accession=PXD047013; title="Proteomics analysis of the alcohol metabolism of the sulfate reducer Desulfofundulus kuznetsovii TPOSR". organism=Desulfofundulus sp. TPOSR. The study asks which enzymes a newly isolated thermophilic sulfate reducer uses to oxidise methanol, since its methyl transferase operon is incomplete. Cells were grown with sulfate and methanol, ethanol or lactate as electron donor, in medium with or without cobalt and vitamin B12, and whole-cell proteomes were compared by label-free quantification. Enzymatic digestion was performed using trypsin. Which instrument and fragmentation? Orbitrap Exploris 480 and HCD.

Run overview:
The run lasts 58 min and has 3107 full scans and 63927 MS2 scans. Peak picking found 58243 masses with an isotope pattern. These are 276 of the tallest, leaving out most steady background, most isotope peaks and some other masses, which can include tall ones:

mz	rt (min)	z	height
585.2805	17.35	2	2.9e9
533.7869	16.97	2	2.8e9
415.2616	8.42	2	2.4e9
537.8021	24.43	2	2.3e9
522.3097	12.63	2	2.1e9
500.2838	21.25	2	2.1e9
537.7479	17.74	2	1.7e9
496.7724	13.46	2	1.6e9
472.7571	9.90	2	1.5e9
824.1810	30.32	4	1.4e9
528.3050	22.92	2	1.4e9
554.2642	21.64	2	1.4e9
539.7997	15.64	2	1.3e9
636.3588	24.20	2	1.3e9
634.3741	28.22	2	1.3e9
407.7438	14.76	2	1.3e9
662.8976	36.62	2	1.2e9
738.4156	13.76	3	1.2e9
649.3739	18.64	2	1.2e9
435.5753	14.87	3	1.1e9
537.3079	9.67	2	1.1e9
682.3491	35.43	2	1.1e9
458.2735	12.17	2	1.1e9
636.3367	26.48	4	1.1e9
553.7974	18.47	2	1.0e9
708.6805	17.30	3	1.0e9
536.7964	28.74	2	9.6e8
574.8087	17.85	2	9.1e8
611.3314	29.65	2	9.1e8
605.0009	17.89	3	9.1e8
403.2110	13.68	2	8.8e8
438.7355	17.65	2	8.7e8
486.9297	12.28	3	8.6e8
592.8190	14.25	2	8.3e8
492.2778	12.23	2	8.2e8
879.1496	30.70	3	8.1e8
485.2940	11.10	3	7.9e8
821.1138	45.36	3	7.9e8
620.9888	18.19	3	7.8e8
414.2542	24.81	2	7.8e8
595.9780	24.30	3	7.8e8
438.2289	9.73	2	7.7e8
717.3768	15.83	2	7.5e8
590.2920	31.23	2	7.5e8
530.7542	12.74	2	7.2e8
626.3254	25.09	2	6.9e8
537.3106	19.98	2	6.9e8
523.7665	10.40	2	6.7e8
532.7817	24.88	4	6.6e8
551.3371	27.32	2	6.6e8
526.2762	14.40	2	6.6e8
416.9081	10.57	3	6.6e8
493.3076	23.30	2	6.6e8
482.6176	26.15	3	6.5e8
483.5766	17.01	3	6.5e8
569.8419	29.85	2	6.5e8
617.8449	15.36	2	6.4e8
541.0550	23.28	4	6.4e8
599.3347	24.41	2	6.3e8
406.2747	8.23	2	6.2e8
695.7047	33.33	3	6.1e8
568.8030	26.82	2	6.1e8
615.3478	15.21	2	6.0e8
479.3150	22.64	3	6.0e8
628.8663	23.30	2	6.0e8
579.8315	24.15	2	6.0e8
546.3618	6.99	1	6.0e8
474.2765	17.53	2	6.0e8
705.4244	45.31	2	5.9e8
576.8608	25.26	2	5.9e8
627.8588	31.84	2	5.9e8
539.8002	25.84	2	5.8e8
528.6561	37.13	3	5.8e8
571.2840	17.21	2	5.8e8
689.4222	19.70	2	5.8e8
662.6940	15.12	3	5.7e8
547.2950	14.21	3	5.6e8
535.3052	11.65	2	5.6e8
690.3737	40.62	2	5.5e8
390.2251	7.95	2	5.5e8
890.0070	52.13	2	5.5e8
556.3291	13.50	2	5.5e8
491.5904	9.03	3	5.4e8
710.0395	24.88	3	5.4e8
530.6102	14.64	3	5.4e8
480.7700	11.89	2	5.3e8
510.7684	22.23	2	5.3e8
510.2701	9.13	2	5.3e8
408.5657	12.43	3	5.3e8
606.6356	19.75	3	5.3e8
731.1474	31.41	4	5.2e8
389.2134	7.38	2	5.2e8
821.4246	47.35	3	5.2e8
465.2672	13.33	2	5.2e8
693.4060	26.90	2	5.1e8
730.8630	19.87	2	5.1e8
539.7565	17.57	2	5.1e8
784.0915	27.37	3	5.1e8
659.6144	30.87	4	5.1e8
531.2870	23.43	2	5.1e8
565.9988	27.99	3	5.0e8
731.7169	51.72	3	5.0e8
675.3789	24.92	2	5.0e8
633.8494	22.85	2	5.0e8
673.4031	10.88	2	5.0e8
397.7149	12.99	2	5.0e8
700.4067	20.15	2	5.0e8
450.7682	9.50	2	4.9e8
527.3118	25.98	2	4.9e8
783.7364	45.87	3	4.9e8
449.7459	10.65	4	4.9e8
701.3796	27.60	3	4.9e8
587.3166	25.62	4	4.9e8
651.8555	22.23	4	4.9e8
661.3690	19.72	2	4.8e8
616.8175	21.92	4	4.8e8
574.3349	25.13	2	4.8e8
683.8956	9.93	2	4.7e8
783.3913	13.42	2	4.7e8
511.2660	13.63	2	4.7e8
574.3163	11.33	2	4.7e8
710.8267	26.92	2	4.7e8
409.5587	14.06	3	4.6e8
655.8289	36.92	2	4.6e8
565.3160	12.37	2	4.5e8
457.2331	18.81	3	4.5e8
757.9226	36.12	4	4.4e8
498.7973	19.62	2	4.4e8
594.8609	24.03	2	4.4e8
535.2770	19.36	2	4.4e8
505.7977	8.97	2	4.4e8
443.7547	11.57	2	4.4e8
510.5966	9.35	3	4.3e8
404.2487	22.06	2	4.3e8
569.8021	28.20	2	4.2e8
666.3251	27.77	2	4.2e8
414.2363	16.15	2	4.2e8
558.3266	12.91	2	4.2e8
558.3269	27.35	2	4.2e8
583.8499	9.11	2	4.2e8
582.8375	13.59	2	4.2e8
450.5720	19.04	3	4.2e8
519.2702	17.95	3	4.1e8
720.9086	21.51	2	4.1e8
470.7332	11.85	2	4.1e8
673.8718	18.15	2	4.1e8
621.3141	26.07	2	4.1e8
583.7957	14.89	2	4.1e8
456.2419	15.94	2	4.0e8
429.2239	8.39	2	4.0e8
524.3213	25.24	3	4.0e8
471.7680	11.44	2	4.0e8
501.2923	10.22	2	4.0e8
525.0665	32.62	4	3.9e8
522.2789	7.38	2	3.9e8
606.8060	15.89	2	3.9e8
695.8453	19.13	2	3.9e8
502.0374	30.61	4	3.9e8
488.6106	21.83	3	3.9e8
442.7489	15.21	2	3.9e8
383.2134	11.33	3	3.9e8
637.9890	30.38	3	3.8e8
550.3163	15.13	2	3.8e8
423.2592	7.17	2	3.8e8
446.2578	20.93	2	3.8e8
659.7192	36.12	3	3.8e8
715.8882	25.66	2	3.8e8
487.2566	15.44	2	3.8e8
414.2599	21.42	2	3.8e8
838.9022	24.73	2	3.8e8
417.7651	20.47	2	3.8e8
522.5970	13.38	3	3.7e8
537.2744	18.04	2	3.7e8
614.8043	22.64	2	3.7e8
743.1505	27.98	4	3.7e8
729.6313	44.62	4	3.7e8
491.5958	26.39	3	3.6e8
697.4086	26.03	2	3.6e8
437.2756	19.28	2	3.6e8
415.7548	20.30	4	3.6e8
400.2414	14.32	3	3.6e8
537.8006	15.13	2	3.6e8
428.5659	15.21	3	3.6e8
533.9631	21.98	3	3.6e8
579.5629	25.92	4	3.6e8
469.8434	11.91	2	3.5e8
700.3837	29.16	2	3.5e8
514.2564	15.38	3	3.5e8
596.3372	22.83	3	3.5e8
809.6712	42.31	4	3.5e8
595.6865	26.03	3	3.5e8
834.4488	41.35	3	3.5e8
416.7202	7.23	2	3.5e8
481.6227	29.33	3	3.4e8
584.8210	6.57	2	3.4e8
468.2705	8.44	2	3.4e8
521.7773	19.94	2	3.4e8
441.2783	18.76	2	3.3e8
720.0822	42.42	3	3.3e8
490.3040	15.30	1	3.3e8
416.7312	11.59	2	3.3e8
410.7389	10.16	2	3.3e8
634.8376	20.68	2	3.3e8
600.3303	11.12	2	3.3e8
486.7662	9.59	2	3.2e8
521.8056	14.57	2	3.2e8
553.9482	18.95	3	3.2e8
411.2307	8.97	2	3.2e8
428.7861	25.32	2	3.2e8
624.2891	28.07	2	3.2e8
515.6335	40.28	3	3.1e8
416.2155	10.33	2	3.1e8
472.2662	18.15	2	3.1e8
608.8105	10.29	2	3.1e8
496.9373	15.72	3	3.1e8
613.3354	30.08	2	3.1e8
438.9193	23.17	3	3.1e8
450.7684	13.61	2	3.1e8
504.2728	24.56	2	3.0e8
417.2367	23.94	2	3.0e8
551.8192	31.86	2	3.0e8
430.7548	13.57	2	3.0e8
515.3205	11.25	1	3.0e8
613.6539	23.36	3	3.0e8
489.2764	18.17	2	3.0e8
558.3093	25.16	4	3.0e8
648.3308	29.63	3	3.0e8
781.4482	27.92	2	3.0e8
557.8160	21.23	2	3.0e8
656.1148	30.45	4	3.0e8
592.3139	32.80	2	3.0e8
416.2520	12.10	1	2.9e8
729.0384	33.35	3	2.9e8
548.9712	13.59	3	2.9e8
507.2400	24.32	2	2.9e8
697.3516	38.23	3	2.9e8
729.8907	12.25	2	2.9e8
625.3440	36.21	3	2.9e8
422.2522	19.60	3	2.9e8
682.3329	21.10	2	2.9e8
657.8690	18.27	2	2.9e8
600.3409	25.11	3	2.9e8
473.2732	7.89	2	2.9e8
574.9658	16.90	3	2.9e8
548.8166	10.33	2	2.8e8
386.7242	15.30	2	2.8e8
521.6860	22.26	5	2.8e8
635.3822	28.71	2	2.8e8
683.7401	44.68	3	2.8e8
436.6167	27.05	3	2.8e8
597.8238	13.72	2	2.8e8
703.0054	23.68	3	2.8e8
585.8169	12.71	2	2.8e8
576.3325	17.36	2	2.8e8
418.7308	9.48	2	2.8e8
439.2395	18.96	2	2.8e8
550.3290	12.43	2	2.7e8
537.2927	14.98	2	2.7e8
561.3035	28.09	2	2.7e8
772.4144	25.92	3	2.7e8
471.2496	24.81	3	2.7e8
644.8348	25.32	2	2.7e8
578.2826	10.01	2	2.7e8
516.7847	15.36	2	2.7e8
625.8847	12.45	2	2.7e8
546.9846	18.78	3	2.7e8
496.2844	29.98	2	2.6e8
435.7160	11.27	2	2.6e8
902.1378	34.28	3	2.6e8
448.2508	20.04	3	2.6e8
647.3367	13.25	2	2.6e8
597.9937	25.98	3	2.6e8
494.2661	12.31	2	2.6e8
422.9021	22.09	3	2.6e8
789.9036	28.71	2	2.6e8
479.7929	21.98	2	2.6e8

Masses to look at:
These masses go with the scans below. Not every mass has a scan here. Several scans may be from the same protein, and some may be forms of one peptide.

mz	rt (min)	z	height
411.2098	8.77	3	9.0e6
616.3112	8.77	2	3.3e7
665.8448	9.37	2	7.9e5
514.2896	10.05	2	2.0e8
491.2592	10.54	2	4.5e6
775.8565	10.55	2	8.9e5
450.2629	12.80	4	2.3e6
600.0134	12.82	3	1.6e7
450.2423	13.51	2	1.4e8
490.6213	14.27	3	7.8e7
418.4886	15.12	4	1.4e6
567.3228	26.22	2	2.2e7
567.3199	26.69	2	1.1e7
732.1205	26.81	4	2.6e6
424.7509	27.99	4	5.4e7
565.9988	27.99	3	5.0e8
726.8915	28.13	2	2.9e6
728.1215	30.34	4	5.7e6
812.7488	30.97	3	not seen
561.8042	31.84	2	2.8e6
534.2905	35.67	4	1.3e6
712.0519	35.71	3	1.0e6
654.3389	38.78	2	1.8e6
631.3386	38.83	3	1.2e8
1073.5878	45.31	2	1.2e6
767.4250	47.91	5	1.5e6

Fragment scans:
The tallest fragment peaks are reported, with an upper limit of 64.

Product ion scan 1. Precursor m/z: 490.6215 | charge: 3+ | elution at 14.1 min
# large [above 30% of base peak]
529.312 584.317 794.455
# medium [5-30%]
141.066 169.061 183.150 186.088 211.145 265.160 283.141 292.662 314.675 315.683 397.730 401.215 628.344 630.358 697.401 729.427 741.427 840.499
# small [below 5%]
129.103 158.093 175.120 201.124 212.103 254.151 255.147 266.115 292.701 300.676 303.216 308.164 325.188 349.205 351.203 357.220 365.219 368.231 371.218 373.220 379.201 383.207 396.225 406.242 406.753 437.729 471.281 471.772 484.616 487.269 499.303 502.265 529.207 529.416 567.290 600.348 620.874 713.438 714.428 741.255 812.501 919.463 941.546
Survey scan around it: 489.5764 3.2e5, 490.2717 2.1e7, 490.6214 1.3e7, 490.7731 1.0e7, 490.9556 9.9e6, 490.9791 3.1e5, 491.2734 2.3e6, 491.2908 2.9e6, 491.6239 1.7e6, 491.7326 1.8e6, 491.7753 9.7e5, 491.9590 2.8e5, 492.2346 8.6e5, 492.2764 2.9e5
Peak identities:
303.216 y2+
529.312 y4+
265.160 y4++
630.358 y5+
315.683 y5++
729.427 y6+
365.219 y6++
620.874 y10++
499.303 b4+
628.344 b5+
314.675 b5++
741.427 b6+
371.218 b6++
840.499 b7+
941.546 b8+
129.103 y1-H2O+
212.103 b2-H2O+
600.348 a5+
713.438 a6+
812.501 a7+
484.616 prec-H2O+++
201.124 int. VT
383.207 int. PER
Candidates:
#1 TQRLEIVTPERK [secure, 99%]
From: ATP synthase epsilon chain (atpC, A0A1M6HP96, Desulfofundulus thermosubterraneus)
Probably mixed in: ANPLPNPTR (2+), giving y1+ 175.120, b2+ 186.088, b3+ 283.141, y3+ 373.220, b4+ 396.225, y5+ 584.317, y6+ 697.401, y7+ 794.455

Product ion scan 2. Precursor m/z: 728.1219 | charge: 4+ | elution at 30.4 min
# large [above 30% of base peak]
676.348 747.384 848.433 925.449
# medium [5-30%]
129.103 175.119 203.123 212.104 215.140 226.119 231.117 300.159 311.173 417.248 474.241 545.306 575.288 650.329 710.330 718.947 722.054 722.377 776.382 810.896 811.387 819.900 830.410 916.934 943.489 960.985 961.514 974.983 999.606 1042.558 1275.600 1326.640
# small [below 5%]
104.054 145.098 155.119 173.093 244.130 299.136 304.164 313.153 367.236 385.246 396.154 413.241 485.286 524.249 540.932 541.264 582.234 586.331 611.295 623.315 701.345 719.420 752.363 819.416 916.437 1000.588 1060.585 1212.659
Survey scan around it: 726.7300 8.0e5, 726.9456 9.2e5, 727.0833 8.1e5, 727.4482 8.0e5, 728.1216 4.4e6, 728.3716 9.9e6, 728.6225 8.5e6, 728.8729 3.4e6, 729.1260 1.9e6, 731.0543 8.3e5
Peak identities:
175.119 y1+
304.164 y2+
417.248 y3+
545.306 y4+
676.348 y5+
747.384 y6+
848.433 y7+
961.514 y8+
1060.585 y9+
231.117 b2+
474.241 b4+
575.288 b5+
819.416 b7+
1326.640 b11+
776.382 b13++
819.900 b14++
925.449 b16++
974.983 b17++
650.329 b17+++
810.896 b14-H2O++
811.387 b14-NH3++
916.437 b16-H2O++
916.934 b16-NH3++
203.123 a2+
145.098 int. TA-CO
173.093 int. TA
212.104 int. PN
215.140 int. IT
226.119 int. PQ
244.130 int. DK
299.136 int. SPN
311.173 int. PNV
313.153 int. SPQ
385.246 int. VITA
524.249 int. PQSPN
623.315 int. PQSPNV
752.363 int. PFKEYS
104.054 immonium M
Candidates:
#1 VMDKTPFKEYSPQSPNVITAMQLER [secure, 99%]
From: a variant or close relative of Heterodisulfide reductase subunit A (SAMN02745219_00975, A0A1M6DMM5, Desulfofundulus thermosubterraneus)

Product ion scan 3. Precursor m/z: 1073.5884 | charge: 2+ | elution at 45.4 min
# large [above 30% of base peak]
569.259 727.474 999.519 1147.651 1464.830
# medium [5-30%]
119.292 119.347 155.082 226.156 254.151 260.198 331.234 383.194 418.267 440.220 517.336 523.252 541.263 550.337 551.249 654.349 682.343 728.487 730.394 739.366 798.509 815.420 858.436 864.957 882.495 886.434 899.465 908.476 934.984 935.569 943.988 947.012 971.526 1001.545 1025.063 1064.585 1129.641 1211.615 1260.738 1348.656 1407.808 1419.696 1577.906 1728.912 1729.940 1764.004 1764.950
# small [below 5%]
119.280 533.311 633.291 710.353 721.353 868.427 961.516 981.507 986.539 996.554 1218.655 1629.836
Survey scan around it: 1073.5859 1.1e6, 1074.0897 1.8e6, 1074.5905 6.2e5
Peak identities:
260.198 y2+
331.234 y3+
418.267 y4+
517.336 y5+
727.474 y7+
798.509 y8+
935.569 y9+
1147.651 y11+
1260.738 y12+
1407.808 y13+
1464.830 y14+
1577.906 y15+
882.495 y17++
947.012 y18++
996.554 y19++
1025.063 y20++
155.082 b2+
254.151 b3+
383.194 b4+
440.220 b5+
569.259 b6+
682.343 b7+
739.366 b8+
886.434 b9+
999.519 b10+
1348.656 b13+
1419.696 b14+
710.353 b14++
1629.836 b16+
815.420 b16++
1728.912 b17+
864.957 b17++
908.476 b18++
943.988 b19++
1129.641 y11-H2O+
551.249 b6-H2O+
721.353 b8-H2O+
868.427 b9-H2O+
981.507 b10-H2O+
899.465 b18-H2O++
934.984 b19-H2O++
226.156 a3+
541.263 a6+
654.349 a7+
858.436 a9+
971.526 a10+
1064.585 prec-H2O++
Candidates:
#1 PGVEGELGFLPDHAPLVSALK [secure, 99%]
From: ATP synthase epsilon chain (atpC, A0A1M6HP96, Desulfofundulus thermosubterraneus)

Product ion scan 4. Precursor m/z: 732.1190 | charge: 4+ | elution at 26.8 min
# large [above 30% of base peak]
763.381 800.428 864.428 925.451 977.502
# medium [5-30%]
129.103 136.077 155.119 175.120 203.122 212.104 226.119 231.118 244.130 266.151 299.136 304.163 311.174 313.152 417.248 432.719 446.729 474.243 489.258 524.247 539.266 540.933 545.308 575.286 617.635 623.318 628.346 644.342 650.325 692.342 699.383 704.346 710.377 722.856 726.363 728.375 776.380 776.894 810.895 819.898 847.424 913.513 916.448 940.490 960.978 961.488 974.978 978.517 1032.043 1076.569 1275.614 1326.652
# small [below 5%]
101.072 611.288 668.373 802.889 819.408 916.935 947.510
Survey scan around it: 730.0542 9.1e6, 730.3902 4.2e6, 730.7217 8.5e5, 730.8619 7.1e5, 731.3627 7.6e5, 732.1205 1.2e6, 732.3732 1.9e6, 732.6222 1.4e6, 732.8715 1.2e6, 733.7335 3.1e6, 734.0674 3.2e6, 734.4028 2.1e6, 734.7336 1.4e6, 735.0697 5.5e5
Against scan 2, the neutral mass is about 15.99 Da heavier. The peaks in common include scan 2's b14++, b16++, b17++, b17+++, y1+, y2+, y3+ and y4+. Moved by the same mass: that scan's y5+ to 692.342, y6+ to 763.381, y7+ to 864.428, y8+ to 977.502, y9+ to 1076.569.
Peak identities:
175.120 y1+
304.163 y2+
417.248 y3+
545.308 y4+
692.342 y5+
763.381 y6+
864.428 y7+
432.719 y7++
977.502 y8+
489.258 y8++
1076.569 y9+
644.342 y11++
231.118 b2+
474.243 b4+
575.286 b5+
819.408 b7+
947.510 b8+
1326.652 b11+
776.380 b13++
819.898 b14++
925.451 b16++
974.978 b17++
650.325 b17+++
628.346 y5-CH4SO+
699.383 y6-CH4SO+
800.428 y7-CH4SO+
913.513 y8-CH4SO+
810.895 b14-H2O++
916.448 b16-H2O++
916.935 b16-NH3++
203.122 a2+
212.104 int. PN
226.119 int. PQ
244.130 int. DK
299.136 int. SPN
311.174 int. PNV
313.152 int. SPQ
524.247 int. PQSPN
623.318 int. PQSPNV
101.072 immonium Q
136.077 immonium Y
Candidates:
#1 VMDKTPFKEYSPQSPNVITAM(ox)QLER [secure, 99%]
From: a variant or close relative of Heterodisulfide reductase subunit A (SAMN02745219_00975, A0A1M6DMM5, Desulfofundulus thermosubterraneus)

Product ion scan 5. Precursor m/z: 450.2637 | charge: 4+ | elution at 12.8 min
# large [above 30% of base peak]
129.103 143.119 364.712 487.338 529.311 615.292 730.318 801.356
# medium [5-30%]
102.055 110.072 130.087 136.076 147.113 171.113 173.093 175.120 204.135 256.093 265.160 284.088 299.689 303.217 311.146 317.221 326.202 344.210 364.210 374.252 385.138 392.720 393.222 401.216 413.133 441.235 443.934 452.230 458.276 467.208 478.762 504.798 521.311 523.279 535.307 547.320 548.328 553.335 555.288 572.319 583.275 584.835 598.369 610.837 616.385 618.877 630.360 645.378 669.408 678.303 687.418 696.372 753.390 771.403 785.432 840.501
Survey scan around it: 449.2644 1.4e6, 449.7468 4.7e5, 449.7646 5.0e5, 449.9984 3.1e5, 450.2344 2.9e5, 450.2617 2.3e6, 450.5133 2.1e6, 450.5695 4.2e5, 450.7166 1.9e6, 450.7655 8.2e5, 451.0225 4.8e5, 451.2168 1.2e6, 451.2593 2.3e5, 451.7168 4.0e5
Compared with scan 1, the neutral mass is about 328.18 Da heavier. Shared peaks include scan 1's y2+, y4+, y4++ and y5+. Shifted by that mass, divided by the ion's charge: scan 1's b5++ to 478.762 (b8++ here), b6++ to 535.307 (b9++ here).
Peak identities:
147.113 y1+
303.217 y2+
529.311 y4+
265.160 y4++
630.360 y5+
478.762 b8++
535.307 b9++
584.835 b10++
129.103 y1-H2O+
130.087 y1-NH3+
173.093 a2+
102.055 immonium E
Candidates:
#1 AEKTQRLEIVTPERK [probable, 90%]
From: ATP synthase epsilon chain (atpC, A0A1M6HP96, Desulfofundulus thermosubterraneus)
Probably mixed in: RYM(ox)PGGVNSPVR (3+), giving y1+ 175.120, y4+ 458.276, b3+ 467.208, y5+ 572.319, b6+ 678.303, y8+ 785.432

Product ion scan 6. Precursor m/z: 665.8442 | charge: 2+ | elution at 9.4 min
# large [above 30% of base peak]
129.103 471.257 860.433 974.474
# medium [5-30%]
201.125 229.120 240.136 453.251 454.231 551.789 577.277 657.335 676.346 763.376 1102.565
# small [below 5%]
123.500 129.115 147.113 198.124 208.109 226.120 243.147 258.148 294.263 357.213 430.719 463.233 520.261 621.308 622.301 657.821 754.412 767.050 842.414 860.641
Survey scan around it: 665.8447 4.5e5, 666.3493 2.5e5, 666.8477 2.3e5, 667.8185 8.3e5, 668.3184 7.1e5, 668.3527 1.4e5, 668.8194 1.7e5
Peak identities:
147.113 y1+
463.233 y4+
520.261 y5+
577.277 y6+
676.346 y7+
763.376 y8+
860.433 y9+
430.719 y9++
974.474 y10+
1102.565 y11+
551.789 y11++
229.120 b2+
357.213 b3+
471.257 b4+
754.412 b7+
129.103 y1-H2O+
842.414 y9-H2O+
453.251 b4-H2O+
454.231 b4-NH3+
201.125 a2+
657.335 prec-NH3++
243.147 int. KN
Candidates:
#1 VEKNPSVGGNMAK [secure, 99%]
From: a variant or close relative of Heterodisulfide reductase subunit A (SAMN02745219_00975, A0A1M6DMM5, Desulfofundulus thermosubterraneus)

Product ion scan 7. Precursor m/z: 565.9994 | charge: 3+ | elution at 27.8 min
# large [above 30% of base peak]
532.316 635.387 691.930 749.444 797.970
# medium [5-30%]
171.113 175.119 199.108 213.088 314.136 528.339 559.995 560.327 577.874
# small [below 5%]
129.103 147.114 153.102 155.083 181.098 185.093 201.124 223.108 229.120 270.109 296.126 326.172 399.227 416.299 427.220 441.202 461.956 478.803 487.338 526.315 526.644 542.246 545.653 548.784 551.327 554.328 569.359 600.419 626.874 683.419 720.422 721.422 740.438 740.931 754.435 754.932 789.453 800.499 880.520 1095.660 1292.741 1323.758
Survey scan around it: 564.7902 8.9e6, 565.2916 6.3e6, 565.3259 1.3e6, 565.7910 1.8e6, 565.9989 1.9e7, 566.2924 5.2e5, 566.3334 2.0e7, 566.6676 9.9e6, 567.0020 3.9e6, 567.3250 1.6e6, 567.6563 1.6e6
Peak identities:
175.119 y1+
416.299 y3+
487.338 y4+
600.419 y5+
800.499 y7+
478.803 y8++
528.339 y9++
577.874 y10++
635.387 y11++
691.930 y12++
749.444 y13++
797.970 y14++
532.316 y14+++
199.108 b2+
314.136 b3+
427.220 b4+
542.246 b5+
548.784 b10++
569.359 y10-NH3++
626.874 y11-NH3++
683.419 y12-NH3++
740.438 y13-H2O++
740.931 y13-NH3++
789.453 y14-NH3++
181.098 b2-H2O+
296.126 b3-H2O+
171.113 a2+
399.227 a4+
559.995 prec-H2O+++
560.327 prec-NH3+++
185.093 int. PD-CO
201.124 int. DI-CO
213.088 int. PD
229.120 int. DI
326.172 int. PDI
441.202 int. PDID
Candidates:
#1 TPDIDVVRAELALKR [secure, 99%]
From: ATP synthase epsilon chain (atpC, A0A1M6HP96, Desulfofundulus thermosubterraneus)

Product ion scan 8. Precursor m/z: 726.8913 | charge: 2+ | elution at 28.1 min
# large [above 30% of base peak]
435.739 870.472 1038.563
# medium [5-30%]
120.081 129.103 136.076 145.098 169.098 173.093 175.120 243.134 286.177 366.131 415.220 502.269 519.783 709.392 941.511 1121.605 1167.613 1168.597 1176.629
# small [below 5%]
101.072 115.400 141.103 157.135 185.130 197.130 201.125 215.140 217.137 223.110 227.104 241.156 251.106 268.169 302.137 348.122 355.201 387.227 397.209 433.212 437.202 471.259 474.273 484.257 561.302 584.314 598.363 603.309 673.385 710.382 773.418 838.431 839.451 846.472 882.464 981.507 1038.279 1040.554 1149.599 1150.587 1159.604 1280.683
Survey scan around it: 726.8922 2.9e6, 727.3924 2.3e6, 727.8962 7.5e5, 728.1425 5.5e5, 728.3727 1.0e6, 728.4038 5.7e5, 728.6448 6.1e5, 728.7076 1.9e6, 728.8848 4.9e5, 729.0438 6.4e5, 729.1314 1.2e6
Peak identities:
175.120 y1+
474.273 y4+
603.309 y5+
773.418 y7+
870.472 y8+
435.739 y8++
941.511 y9+
471.259 y9++
1038.563 y10+
519.783 y10++
1167.613 y11+
584.314 y11++
1280.683 y12+
173.093 b2+
286.177 b3+
415.220 b4+
1149.599 y11-H2O+
1150.587 y11-NH3+
268.169 b3-H2O+
397.209 b4-H2O+
145.098 a2+
387.227 a4+
141.103 int. PA-CO
157.135 int. AI-CO
169.098 int. PA
185.130 int. AI
215.140 int. IE-CO
227.104 int. EP
243.134 int. IE
Candidates:
#1 TAIEPAPGLEELGR [secure, 99%]
From: a variant or close relative of Heterodisulfide reductase subunit A (SAMN02745219_00975, A0A1M6DMM5, Desulfofundulus thermosubterraneus)

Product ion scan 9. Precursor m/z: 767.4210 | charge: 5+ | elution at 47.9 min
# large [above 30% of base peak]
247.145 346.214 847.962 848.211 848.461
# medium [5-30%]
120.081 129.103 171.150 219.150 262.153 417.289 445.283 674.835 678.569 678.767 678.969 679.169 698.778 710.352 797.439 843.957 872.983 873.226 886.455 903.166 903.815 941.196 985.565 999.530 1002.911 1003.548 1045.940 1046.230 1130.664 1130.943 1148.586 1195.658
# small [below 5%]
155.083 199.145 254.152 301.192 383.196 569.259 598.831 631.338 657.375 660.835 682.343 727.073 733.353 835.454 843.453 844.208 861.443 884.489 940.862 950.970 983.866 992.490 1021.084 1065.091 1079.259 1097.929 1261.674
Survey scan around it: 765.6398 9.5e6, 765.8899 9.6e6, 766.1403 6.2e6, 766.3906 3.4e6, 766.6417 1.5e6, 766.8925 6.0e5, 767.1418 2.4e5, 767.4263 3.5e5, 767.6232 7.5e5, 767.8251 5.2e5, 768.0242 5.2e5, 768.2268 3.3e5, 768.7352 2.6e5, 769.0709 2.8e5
Peak identities:
992.490 y8+
1148.586 y10+
1261.674 y11+
631.338 y11++
985.565 y18++
657.375 y18+++
1021.084 y19++
1195.658 y22++
797.439 y22+++
903.166 y25+++
940.862 y26+++
983.866 y27+++
1097.929 y31+++
247.145 b2+
346.214 b3+
445.283 b4+
884.489 b9+
219.150 a2+
417.289 a4+
254.152 int. VPG
383.196 int. PGVE
569.259 int. PGVEGE
120.081 immonium F
941.196 y26+++ isotope
Candidates:
#1 FVVVPGVEGELGFLPDHAPLVSALKIGVM(ox)KVQED(me)GR [outside chance, 20%]
#2 FVVVPGVEGELGFLPDHAPLVSALKIGVM(ox)KVQE(me)DGR [outside chance, 10%]
#3 FVVVPGVEGELGFLPDHAPLVSALKIGVM(ox)K(me)VQEDGR [outside chance, 5%]
The peaks do not settle the modification site.
From: ATP synthase epsilon chain (atpC, A0A1M6HP96, Desulfofundulus thermosubterraneus), if the peptide is right

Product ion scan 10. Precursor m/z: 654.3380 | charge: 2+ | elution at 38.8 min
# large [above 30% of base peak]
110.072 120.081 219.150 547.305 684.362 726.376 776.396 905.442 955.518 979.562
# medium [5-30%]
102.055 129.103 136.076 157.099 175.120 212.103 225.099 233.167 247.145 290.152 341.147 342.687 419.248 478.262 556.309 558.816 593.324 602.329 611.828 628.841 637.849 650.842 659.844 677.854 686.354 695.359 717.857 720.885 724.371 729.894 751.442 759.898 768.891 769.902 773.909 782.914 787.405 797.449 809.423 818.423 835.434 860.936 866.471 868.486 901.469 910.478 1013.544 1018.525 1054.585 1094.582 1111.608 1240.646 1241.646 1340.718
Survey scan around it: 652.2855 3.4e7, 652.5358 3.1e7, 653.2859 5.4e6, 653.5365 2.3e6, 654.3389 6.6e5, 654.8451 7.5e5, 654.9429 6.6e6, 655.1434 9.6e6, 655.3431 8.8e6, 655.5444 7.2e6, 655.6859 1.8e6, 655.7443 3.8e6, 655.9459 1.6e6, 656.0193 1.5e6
Peak identities:
776.396 y6+
905.442 y7+
1018.525 y8+
290.152 b3+
102.055 immonium E
120.081 immonium F
Candidates:
#1 AAFLEPLEDRF [uncertain, 55%]
From: Heterodisulfide reductase subunit A (SAMN02745219_00975, A0A1M6DMM5, Desulfofundulus thermosubterraneus), if the peptide is right

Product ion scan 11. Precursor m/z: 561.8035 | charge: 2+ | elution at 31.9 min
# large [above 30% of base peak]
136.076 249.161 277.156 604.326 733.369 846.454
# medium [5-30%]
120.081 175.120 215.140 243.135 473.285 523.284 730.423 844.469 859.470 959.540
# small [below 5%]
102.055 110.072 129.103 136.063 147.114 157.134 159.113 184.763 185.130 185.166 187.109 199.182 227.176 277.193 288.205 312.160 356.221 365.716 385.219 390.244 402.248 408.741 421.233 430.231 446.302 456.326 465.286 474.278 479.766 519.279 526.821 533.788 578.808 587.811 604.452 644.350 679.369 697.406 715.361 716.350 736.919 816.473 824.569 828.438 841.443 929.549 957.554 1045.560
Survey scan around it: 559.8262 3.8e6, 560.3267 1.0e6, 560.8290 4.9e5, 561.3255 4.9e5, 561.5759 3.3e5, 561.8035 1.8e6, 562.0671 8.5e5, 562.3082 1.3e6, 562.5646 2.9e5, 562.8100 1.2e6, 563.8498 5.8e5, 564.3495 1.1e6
Peak identities:
175.120 y1+
288.205 y2+
402.248 y3+
473.285 y4+
604.326 y5+
733.369 y6+
846.454 y7+
959.540 y8+
277.156 b2+
390.244 b3+
519.279 b4+
385.219 y3-NH3+
715.361 y6-H2O+
828.438 y7-H2O+
249.161 a2+
199.182 int. LL-CO
215.140 int. LE-CO
227.176 int. LL
243.135 int. LE
356.221 int. LLE
102.055 immonium E
136.076 immonium Y
Candidates:
#1 YLLEMANIR [secure, 99%]
From: Heterodisulfide reductase subunit A (SAMN02745219_00975, A0A1M6DMM5, Desulfofundulus thermosubterraneus)

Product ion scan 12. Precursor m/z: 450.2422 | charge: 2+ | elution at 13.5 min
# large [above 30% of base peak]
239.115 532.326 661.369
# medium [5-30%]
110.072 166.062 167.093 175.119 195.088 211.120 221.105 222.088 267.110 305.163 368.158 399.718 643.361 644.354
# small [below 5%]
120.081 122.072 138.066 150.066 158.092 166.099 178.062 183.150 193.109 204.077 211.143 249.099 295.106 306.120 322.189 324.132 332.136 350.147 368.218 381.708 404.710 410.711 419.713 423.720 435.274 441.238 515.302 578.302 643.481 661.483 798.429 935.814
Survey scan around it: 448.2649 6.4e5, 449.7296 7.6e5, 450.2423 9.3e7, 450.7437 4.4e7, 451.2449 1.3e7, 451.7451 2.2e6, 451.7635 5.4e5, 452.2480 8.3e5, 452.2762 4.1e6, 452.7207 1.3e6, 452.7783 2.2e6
Peak identities:
175.119 y1+
322.189 y2+
435.274 y3+
532.326 y4+
661.369 y5+
798.429 y6+
399.718 y6++
239.115 b2+
368.158 b3+
578.302 b5+
158.092 y1-NH3+
305.163 y2-NH3+
515.302 y4-NH3+
643.361 y5-H2O+
221.105 b2-H2O+
350.147 b3-H2O+
211.120 a2+
441.238 prec-H2O++
183.150 int. PI-CO
211.143 int. PI
249.099 int. HE-H2O
267.110 int. HE
110.072 immonium H
120.081 immonium F
Candidates:
#1 THEPIFR [secure, 99%]
From: Heterodisulfide reductase subunit A (SAMN02745219_00975, A0A1M6DMM5, Desulfofundulus thermosubterraneus)

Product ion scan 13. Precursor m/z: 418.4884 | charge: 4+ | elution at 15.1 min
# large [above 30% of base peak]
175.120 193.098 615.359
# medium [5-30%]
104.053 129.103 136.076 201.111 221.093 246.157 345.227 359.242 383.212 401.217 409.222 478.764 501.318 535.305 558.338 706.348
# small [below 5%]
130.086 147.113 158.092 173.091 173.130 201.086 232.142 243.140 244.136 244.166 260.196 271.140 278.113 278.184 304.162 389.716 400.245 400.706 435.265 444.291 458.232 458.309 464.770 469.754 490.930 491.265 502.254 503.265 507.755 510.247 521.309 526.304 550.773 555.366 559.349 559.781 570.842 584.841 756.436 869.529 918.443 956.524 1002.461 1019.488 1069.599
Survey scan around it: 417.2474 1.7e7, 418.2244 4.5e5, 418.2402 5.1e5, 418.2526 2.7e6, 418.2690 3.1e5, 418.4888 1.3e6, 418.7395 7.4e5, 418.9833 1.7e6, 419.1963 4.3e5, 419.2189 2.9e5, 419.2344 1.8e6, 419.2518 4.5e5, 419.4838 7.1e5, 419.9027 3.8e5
Peak identities:
175.120 y1+
304.162 y2+
401.217 y3+
201.111 y3++
502.254 y4+
201.086 b2+
956.524 b8+
478.764 b8++
1069.599 b9+
535.305 b9++
584.841 b10++
158.092 y1-NH3+
469.754 b8-H2O++
526.304 b9-H2O++
173.091 a2+
Candidates:
#1 AEKTQRLEIVTPER picked at isotope +1 [secure, 99%]
From: ATP synthase epsilon chain (atpC, A0A1M6HP96, Desulfofundulus thermosubterraneus)

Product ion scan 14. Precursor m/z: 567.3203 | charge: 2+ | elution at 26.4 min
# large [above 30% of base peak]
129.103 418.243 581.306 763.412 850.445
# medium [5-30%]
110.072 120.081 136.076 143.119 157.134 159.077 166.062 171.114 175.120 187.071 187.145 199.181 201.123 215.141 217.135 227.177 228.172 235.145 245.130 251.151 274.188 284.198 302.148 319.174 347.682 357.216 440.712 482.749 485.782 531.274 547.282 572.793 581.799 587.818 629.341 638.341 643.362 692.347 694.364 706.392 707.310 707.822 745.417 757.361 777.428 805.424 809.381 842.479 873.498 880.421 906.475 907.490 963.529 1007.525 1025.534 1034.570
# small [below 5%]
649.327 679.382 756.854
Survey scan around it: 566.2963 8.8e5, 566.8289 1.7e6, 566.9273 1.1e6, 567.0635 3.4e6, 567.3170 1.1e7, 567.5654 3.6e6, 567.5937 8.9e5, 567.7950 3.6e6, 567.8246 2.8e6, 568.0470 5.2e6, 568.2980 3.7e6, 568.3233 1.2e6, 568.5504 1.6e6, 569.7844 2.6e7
Peak identities:
175.120 y1+
274.188 y2+
706.392 y6+
763.412 y7+
850.445 y8+
963.529 y9+
1034.570 y10+
171.114 b2+
284.198 b3+
143.119 a2+
120.081 immonium F
Candidates:
#1 VAISGGFVEVR [secure, 99%]
From: ATP synthase epsilon chain (atpC, A0A1M6HP96, Desulfofundulus thermosubterraneus)

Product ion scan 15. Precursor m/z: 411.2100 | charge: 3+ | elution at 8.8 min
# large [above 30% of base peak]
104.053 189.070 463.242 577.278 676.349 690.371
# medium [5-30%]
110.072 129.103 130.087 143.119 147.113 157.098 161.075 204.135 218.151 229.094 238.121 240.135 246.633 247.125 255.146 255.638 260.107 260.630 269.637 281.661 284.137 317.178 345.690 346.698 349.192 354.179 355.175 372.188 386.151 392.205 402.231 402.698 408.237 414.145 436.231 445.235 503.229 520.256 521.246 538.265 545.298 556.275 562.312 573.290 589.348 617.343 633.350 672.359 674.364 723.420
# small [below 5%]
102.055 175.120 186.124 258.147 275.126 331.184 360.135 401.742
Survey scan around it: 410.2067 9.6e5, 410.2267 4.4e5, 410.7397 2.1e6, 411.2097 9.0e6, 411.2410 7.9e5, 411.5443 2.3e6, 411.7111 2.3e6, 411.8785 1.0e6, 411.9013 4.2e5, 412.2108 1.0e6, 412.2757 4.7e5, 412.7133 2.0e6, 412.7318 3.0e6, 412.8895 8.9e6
Against scan 6, this peptide measures about 99.07 Da lighter. The peaks in common include scan 6's y1+, y4+, y5+, y6+ and y7+. Moved by the same mass: that scan's b3+ to 258.147 (b2+ here), b4+ to 372.188 (b3+ here).
Peak identities:
147.113 y1+
218.151 y2+
349.192 y3+
463.242 y4+
520.256 y5+
260.630 y5++
577.278 y6+
676.349 y7+
258.147 b2+
372.188 b3+
556.275 b5+
129.103 y1-H2O+
130.087 y1-NH3+
331.184 y3-H2O+
503.229 y5-NH3+
240.135 b2-H2O+
354.179 b3-H2O+
538.265 b5-H2O+
269.637 b5-H2O++
102.055 a1+
157.098 int. VG
229.094 int. GGN
360.135 int. GGNM
104.053 immonium M
Candidates:
#1 EKNPSVGGNMAK [secure, 99%]
From: a variant or close relative of Heterodisulfide reductase subunit A (SAMN02745219_00975, A0A1M6DMM5, Desulfofundulus thermosubterraneus)

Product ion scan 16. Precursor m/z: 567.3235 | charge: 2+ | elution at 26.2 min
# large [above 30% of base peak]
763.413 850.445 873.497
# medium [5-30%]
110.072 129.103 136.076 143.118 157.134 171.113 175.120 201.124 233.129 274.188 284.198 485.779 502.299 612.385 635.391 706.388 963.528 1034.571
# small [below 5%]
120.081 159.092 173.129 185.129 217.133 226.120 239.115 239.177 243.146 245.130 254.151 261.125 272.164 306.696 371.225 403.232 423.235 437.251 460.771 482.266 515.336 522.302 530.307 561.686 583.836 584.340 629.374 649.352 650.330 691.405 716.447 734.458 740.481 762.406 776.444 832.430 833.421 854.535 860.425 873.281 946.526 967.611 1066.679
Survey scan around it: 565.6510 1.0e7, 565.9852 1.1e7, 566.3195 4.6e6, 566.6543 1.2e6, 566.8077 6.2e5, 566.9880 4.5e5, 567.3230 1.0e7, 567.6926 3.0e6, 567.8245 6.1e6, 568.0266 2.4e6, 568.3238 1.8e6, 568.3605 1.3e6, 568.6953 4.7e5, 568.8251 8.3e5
Same precursor as scan 14 and at about the same time. Shared peaks include scan 14's b3+, y1+, y2+, y6+, y7+, y8+, y9+ and y10+.
Peak identities:
175.120 y1+
274.188 y2+
403.232 y3+
502.299 y4+
706.388 y6+
763.413 y7+
850.445 y8+
963.528 y9+
482.266 y9++
1034.571 y10+
171.113 b2+
284.198 b3+
832.430 y8-H2O+
833.421 y8-NH3+
143.118 a2+
157.134 int. AI-CO
173.129 int. IS-CO
185.129 int. AI
201.124 int. IS
254.151 int. AIS-H2O
272.164 int. AIS
120.081 immonium F
Candidates:
#1 VAISGGFVEVR [secure, 99%]
From: ATP synthase epsilon chain (atpC, A0A1M6HP96, Desulfofundulus thermosubterraneus)
Probably mixed in: HTLAVLVLNKPGVLAR (3+), giving b2+ 239.115, b4+ 423.235, y5+ 515.336, b5+ 522.302, y6+ 612.385, b6+ 635.391, b7+ 734.458, y7+ 740.481, y9+ 967.611, y10+ 1066.679

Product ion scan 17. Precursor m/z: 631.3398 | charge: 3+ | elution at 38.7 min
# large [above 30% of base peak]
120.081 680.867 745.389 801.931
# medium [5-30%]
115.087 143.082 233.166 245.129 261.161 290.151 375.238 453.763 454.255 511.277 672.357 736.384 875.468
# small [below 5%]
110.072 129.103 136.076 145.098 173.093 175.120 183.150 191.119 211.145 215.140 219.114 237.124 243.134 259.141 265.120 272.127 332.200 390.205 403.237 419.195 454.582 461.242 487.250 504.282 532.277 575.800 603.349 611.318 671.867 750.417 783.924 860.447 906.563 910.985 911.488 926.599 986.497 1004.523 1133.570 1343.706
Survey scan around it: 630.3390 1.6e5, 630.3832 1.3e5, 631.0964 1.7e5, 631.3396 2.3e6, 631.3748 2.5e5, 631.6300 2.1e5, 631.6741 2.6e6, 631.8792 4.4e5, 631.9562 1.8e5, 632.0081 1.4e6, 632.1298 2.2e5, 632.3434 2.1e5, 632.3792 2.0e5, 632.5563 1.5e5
Peak identities:
175.120 y1+
375.238 y3+
504.282 y4+
603.349 y5+
750.417 y6+
453.763 y7++
511.277 y8++
575.800 y9++
680.867 y11++
745.389 y12++
801.931 y13++
875.468 y14++
910.985 y15++
143.082 b2+
290.151 b3+
403.237 b4+
532.277 b5+
986.497 b9+
259.141 y2-NH3+
487.250 y4-NH3+
1004.523 y8-NH3+
1133.570 y9-NH3+
1343.706 y11-NH3+
671.867 y11-H2O++
672.357 y11-NH3++
736.384 y12-H2O++
611.318 b6-H2O+
115.087 a2+
183.150 int. PL-CO
191.119 int. AF-CO
211.145 int. PL
215.140 int. LE-CO
219.114 int. AF
233.166 int. FL-CO
243.134 int. LE
261.161 int. FL
332.200 int. AFL
390.205 int. FLE
461.242 int. AFLE
120.081 immonium F
911.488 y15++ isotope
Candidates:
#1 AAFLEPLEDRFVEVTR [secure, 99%]
From: Heterodisulfide reductase subunit A (SAMN02745219_00975, A0A1M6DMM5, Desulfofundulus thermosubterraneus)

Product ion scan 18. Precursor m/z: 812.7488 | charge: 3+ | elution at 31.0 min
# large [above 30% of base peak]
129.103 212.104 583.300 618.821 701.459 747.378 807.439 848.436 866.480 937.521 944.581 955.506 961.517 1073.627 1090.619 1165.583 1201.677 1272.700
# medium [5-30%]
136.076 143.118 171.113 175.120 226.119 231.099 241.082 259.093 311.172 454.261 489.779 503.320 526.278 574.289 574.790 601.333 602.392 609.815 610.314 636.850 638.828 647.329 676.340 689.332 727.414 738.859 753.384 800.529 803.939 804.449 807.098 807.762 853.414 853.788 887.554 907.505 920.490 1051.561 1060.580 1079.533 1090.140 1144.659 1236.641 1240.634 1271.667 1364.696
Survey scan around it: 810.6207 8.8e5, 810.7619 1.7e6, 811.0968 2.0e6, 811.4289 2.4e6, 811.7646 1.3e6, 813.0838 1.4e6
Relative to scan 2, the neutral mass is about 473.23 Da lighter. Recurring here: scan 2's y1+, y5+, y6+, y7+, y8+ and y9+. Shifted by that mass: scan 2's b11+ to 853.414 (b7+ here).
Peak identities:
175.120 y1+
676.340 y5+
747.378 y6+
848.436 y7+
961.517 y8+
1060.580 y9+
1271.667 y11+
853.414 b7+
171.113 a2+
136.076 immonium Y
Candidates:
#1 TPFKEYSPQSPNVITAMQLER [probable, 90%]
From: a variant or close relative of Heterodisulfide reductase subunit A (SAMN02745219_00975, A0A1M6DMM5, Desulfofundulus thermosubterraneus)

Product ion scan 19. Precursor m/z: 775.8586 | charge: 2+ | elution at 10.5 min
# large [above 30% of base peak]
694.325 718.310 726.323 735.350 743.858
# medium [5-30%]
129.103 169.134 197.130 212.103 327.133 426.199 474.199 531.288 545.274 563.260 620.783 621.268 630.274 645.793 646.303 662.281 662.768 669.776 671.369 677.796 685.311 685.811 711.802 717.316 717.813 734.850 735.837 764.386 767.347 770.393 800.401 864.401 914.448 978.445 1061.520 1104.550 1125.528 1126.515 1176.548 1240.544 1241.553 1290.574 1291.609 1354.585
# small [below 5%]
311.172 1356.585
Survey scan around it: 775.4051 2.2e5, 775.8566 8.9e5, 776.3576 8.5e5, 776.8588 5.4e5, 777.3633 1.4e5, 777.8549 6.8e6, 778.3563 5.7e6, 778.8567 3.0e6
Peak identities:
735.350 y6+
864.401 y7+
978.445 y8+
563.260 y9++
1240.544 y10+
1354.585 y11+
677.796 y11++
726.323 y12++
197.130 b2+
311.172 b3+
426.199 b4+
129.103 y1-H2O+
800.401 y7-CH4SO+
914.448 y8-CH4SO+
1061.520 y9-CH4SO+
1176.548 y10-CH4SO+
645.793 y11-CH4SO++
694.325 y12-CH4SO++
717.316 y12-H2O++
717.813 y12-NH3++
169.134 a2+
743.858 prec-CH4SO++
767.347 prec-NH3++
212.103 int. PN
327.133 int. PND
474.199 int. PNDF
718.310 y12-NH3++ isotope
1241.553 y10+ isotope
Candidates:
#1 VPNDFNEGM(ox)NNRK [secure, 99%]
From: a variant or close relative of Heterodisulfide reductase subunit A (SAMN02745219_00975, A0A1M6DMM5, Desulfofundulus thermosubterraneus)

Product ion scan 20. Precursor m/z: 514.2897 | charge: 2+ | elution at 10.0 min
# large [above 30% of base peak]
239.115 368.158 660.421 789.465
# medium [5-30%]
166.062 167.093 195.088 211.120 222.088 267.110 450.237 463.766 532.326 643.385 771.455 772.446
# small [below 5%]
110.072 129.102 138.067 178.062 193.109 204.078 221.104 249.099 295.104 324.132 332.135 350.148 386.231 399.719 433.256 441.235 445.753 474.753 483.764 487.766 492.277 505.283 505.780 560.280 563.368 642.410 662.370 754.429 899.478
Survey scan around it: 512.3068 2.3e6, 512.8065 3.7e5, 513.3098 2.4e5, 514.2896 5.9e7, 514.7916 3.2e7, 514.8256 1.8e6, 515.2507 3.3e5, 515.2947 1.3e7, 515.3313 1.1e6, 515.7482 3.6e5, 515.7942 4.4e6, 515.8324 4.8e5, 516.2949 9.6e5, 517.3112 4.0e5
Relative to scan 12, this peptide measures about 128.10 Da heavier. Shared peaks include that scan's b2+ and b3+. Shifted by that mass, divided by the ion's charge: scan 12's y3+ to 563.368 (y4+ here), y4+ to 660.421 (y5+ here), y5+ to 789.465 (y6+ here), y6++ to 463.766 (y7++ here).
Peak identities:
563.368 y4+
660.421 y5+
789.465 y6+
463.766 y7++
239.115 b2+
368.158 b3+
441.235 b7++
129.102 y1-H2O+
433.256 y3-NH3+
771.455 y6-H2O+
386.231 y6-H2O++
221.104 b2-H2O+
350.148 b3-H2O+
560.280 b5-H2O+
211.120 a2+
505.283 prec-H2O++
505.780 prec-NH3++
249.099 int. HE-H2O
267.110 int. HE
110.072 immonium H
Candidates:
#1 THEPIFRK [secure, 99%]
From: Heterodisulfide reductase subunit A (SAMN02745219_00975, A0A1M6DMM5, Desulfofundulus thermosubterraneus)

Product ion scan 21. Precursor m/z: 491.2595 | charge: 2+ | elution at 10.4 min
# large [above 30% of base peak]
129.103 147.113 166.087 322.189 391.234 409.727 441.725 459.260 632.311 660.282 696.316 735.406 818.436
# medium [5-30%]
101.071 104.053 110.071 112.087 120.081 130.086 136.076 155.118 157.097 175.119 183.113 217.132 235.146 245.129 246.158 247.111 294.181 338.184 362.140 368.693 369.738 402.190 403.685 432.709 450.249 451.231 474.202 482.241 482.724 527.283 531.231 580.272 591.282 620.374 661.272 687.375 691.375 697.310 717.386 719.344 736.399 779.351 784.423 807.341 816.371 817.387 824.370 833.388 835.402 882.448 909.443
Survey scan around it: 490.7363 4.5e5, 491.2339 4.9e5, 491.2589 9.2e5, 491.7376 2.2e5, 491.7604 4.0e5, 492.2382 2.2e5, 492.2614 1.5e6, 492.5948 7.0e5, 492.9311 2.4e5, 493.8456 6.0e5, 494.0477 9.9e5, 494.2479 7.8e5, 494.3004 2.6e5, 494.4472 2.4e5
Peak identities:
147.113 y1+
294.181 y2+
391.234 y3+
620.374 y5+
735.406 y6+
882.448 y7+
441.725 y7++
247.111 b2+
362.140 b3+
591.282 b5+
835.402 b7+
129.103 y1-H2O+
130.086 y1-NH3+
717.386 y6-H2O+
818.436 y7-CH4SO+
409.727 y7-CH4SO++
183.113 b2-CH4SO+
527.283 b5-CH4SO+
817.387 b7-H2O+
459.260 prec-CH4SO++
104.053 immonium M
120.081 immonium F
Candidates:
#1 VM(ox)DKTPFK [secure, 99%]
From: a variant or close relative of Heterodisulfide reductase subunit A (SAMN02745219_00975, A0A1M6DMM5, Desulfofundulus thermosubterraneus)

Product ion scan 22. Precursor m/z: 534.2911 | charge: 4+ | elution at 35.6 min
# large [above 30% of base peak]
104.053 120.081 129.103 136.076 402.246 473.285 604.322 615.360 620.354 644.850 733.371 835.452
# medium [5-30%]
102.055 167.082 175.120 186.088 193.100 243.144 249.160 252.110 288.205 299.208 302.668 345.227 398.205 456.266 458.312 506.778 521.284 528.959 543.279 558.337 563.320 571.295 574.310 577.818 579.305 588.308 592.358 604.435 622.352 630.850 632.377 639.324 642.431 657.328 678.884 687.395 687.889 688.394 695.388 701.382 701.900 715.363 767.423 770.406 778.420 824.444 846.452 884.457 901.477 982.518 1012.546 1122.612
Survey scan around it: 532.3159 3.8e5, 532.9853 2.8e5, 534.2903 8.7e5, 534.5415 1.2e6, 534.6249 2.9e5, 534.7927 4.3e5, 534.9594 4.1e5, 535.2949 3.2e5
Against scan 11, the neutral mass is about 1011.54 Da heavier. Recurring here: that scan's y1+, y2+, y3+, y4+, y5+, y6+ and y7+.
Peak identities:
175.120 y1+
288.205 y2+
402.246 y3+
473.285 y4+
604.322 y5+
302.668 y5++
733.371 y6+
846.452 y7+
1122.612 y9+
299.208 b3+
543.279 b5+
657.328 b7+
770.406 b8+
884.457 b9+
1012.546 b10+
506.778 b10++
588.308 b11++
644.850 b12++
701.382 b13++
715.363 y6-H2O+
579.305 b11-H2O++
186.088 int. AN
243.144 int. NK
102.055 immonium E
104.053 immonium M
136.076 immonium Y
Candidates:
#1 KAVEDGGLNKYLLEMANIR [secure, 99%]
From: a variant or close relative of Heterodisulfide reductase subunit A (SAMN02745219_00975, A0A1M6DMM5, Desulfofundulus thermosubterraneus)
Probably mixed in: HGGIVGVFGYGGGVIGR (3+), giving b3+ 252.110, y3+ 345.227, b6+ 521.284, y6+ 558.337, y7+ 615.360, b7+ 620.354, b8+ 767.423, y8+ 778.420, b9+ 824.444, y10+ 982.518

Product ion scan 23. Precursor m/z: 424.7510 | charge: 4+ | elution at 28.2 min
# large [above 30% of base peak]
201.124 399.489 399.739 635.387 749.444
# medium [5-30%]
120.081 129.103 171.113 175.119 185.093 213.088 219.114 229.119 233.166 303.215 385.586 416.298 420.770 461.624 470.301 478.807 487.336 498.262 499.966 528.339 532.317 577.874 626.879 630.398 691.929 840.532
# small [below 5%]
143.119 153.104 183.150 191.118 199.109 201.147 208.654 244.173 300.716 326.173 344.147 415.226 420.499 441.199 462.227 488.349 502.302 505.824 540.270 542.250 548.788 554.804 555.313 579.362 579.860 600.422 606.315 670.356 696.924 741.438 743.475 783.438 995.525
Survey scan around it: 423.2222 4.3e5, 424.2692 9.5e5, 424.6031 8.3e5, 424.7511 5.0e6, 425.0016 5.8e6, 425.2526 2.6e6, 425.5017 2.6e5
The same neutral mass as scan 7, in a different charge state and at about the same time. Recurring here: that scan's y5+, y8++, y9++, y10++, y11++, y12++, y13++ and y14+++.
Peak identities:
175.119 y1+
303.215 y2+
416.298 y3+
208.654 y3++
487.336 y4+
244.173 y4++
600.422 y5+
300.716 y5++
478.807 y8++
528.339 y9++
577.874 y10++
385.586 y10+++
635.387 y11++
691.929 y12++
461.624 y12+++
749.444 y13++
499.966 y13+++
532.317 y14+++
399.489 y14++++
199.109 b2+
542.250 b5+
548.788 b10++
626.879 y11-NH3++
540.270 b10-NH3++
171.113 a2+
420.499 prec-NH3++++
185.093 int. PD-CO
201.124 int. DI-CO
213.088 int. PD
229.119 int. DI
326.173 int. PDI
344.147 int. DID
441.199 int. PDID
399.739 y14++++ isotope
Candidates:
#1 TPDIDVVRAELALKR [secure, 99%]
From: ATP synthase epsilon chain (atpC, A0A1M6HP96, Desulfofundulus thermosubterraneus)

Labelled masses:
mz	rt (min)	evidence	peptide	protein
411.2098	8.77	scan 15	EKNPSVGGNMAK	a variant or close relative of Heterodisulfide reductase subunit A (A0A1M6DMM5)
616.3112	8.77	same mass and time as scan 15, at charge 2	EKNPSVGGNMAK	a variant or close relative of Heterodisulfide reductase subunit A (A0A1M6DMM5)
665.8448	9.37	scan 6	VEKNPSVGGNMAK	a variant or close relative of Heterodisulfide reductase subunit A (A0A1M6DMM5)
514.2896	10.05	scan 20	THEPIFRK	Heterodisulfide reductase subunit A (A0A1M6DMM5)
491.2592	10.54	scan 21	VM(ox)DKTPFK	a variant or close relative of Heterodisulfide reductase subunit A (A0A1M6DMM5)
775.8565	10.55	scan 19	VPNDFNEGM(ox)NNRK	a variant or close relative of Heterodisulfide reductase subunit A (A0A1M6DMM5)
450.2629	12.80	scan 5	AEKTQRLEIVTPERK	atpC
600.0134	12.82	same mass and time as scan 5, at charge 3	AEKTQRLEIVTPERK	atpC
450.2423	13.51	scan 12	THEPIFR	Heterodisulfide reductase subunit A (A0A1M6DMM5)
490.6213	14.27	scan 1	TQRLEIVTPERK	atpC
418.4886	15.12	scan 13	AEKTQRLEIVTPER picked at isotope +1	atpC
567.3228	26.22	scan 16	VAISGGFVEVR	atpC
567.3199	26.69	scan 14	VAISGGFVEVR	atpC
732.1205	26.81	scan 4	VMDKTPFKEYSPQSPNVITAM(ox)QLER	a variant or close relative of Heterodisulfide reductase subunit A (A0A1M6DMM5)
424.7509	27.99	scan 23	TPDIDVVRAELALKR	atpC
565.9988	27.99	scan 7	TPDIDVVRAELALKR	atpC
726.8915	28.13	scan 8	TAIEPAPGLEELGR	a variant or close relative of Heterodisulfide reductase subunit A (A0A1M6DMM5)
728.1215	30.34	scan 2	VMDKTPFKEYSPQSPNVITAMQLER	a variant or close relative of Heterodisulfide reductase subunit A (A0A1M6DMM5)
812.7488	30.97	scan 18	TPFKEYSPQSPNVITAMQLER	a variant or close relative of Heterodisulfide reductase subunit A (A0A1M6DMM5)
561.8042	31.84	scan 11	YLLEMANIR	Heterodisulfide reductase subunit A (A0A1M6DMM5)
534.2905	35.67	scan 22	KAVEDGGLNKYLLEMANIR	a variant or close relative of Heterodisulfide reductase subunit A (A0A1M6DMM5)
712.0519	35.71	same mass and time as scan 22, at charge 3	KAVEDGGLNKYLLEMANIR	a variant or close relative of Heterodisulfide reductase subunit A (A0A1M6DMM5)
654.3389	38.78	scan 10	AAFLEPLEDRF (uncertain)	Heterodisulfide reductase subunit A (A0A1M6DMM5), if the peptide is right
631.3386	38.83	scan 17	AAFLEPLEDRFVEVTR	Heterodisulfide reductase subunit A (A0A1M6DMM5)
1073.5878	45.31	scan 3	PGVEGELGFLPDHAPLVSALK	atpC
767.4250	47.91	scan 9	FVVVPGVEGELGFLPDHAPLVSALKIGVM(ox)KVQED(me)GR (only a guess)	atpC, if the peptide is right

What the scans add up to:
- Scans 1, 3, 5, 7, 13, 14, 16 and 23: 6 peptides of ATP synthase epsilon chain (atpC, A0A1M6HP96, Desulfofundulus thermosubterraneus). These scans cover residues 2-16, 28-48, 63-73 and 110-124 of its 133 residues. Scan 9 may belong here too.
- Scans 2, 4, 6, 8, 11, 12, 15, 17, 18, 19, 20, 21 and 22: 12 peptides of Heterodisulfide reductase subunit A (SAMN02745219_00975, A0A1M6DMM5, Desulfofundulus thermosubterraneus) or of its close relatives. Scan 10 may belong here too.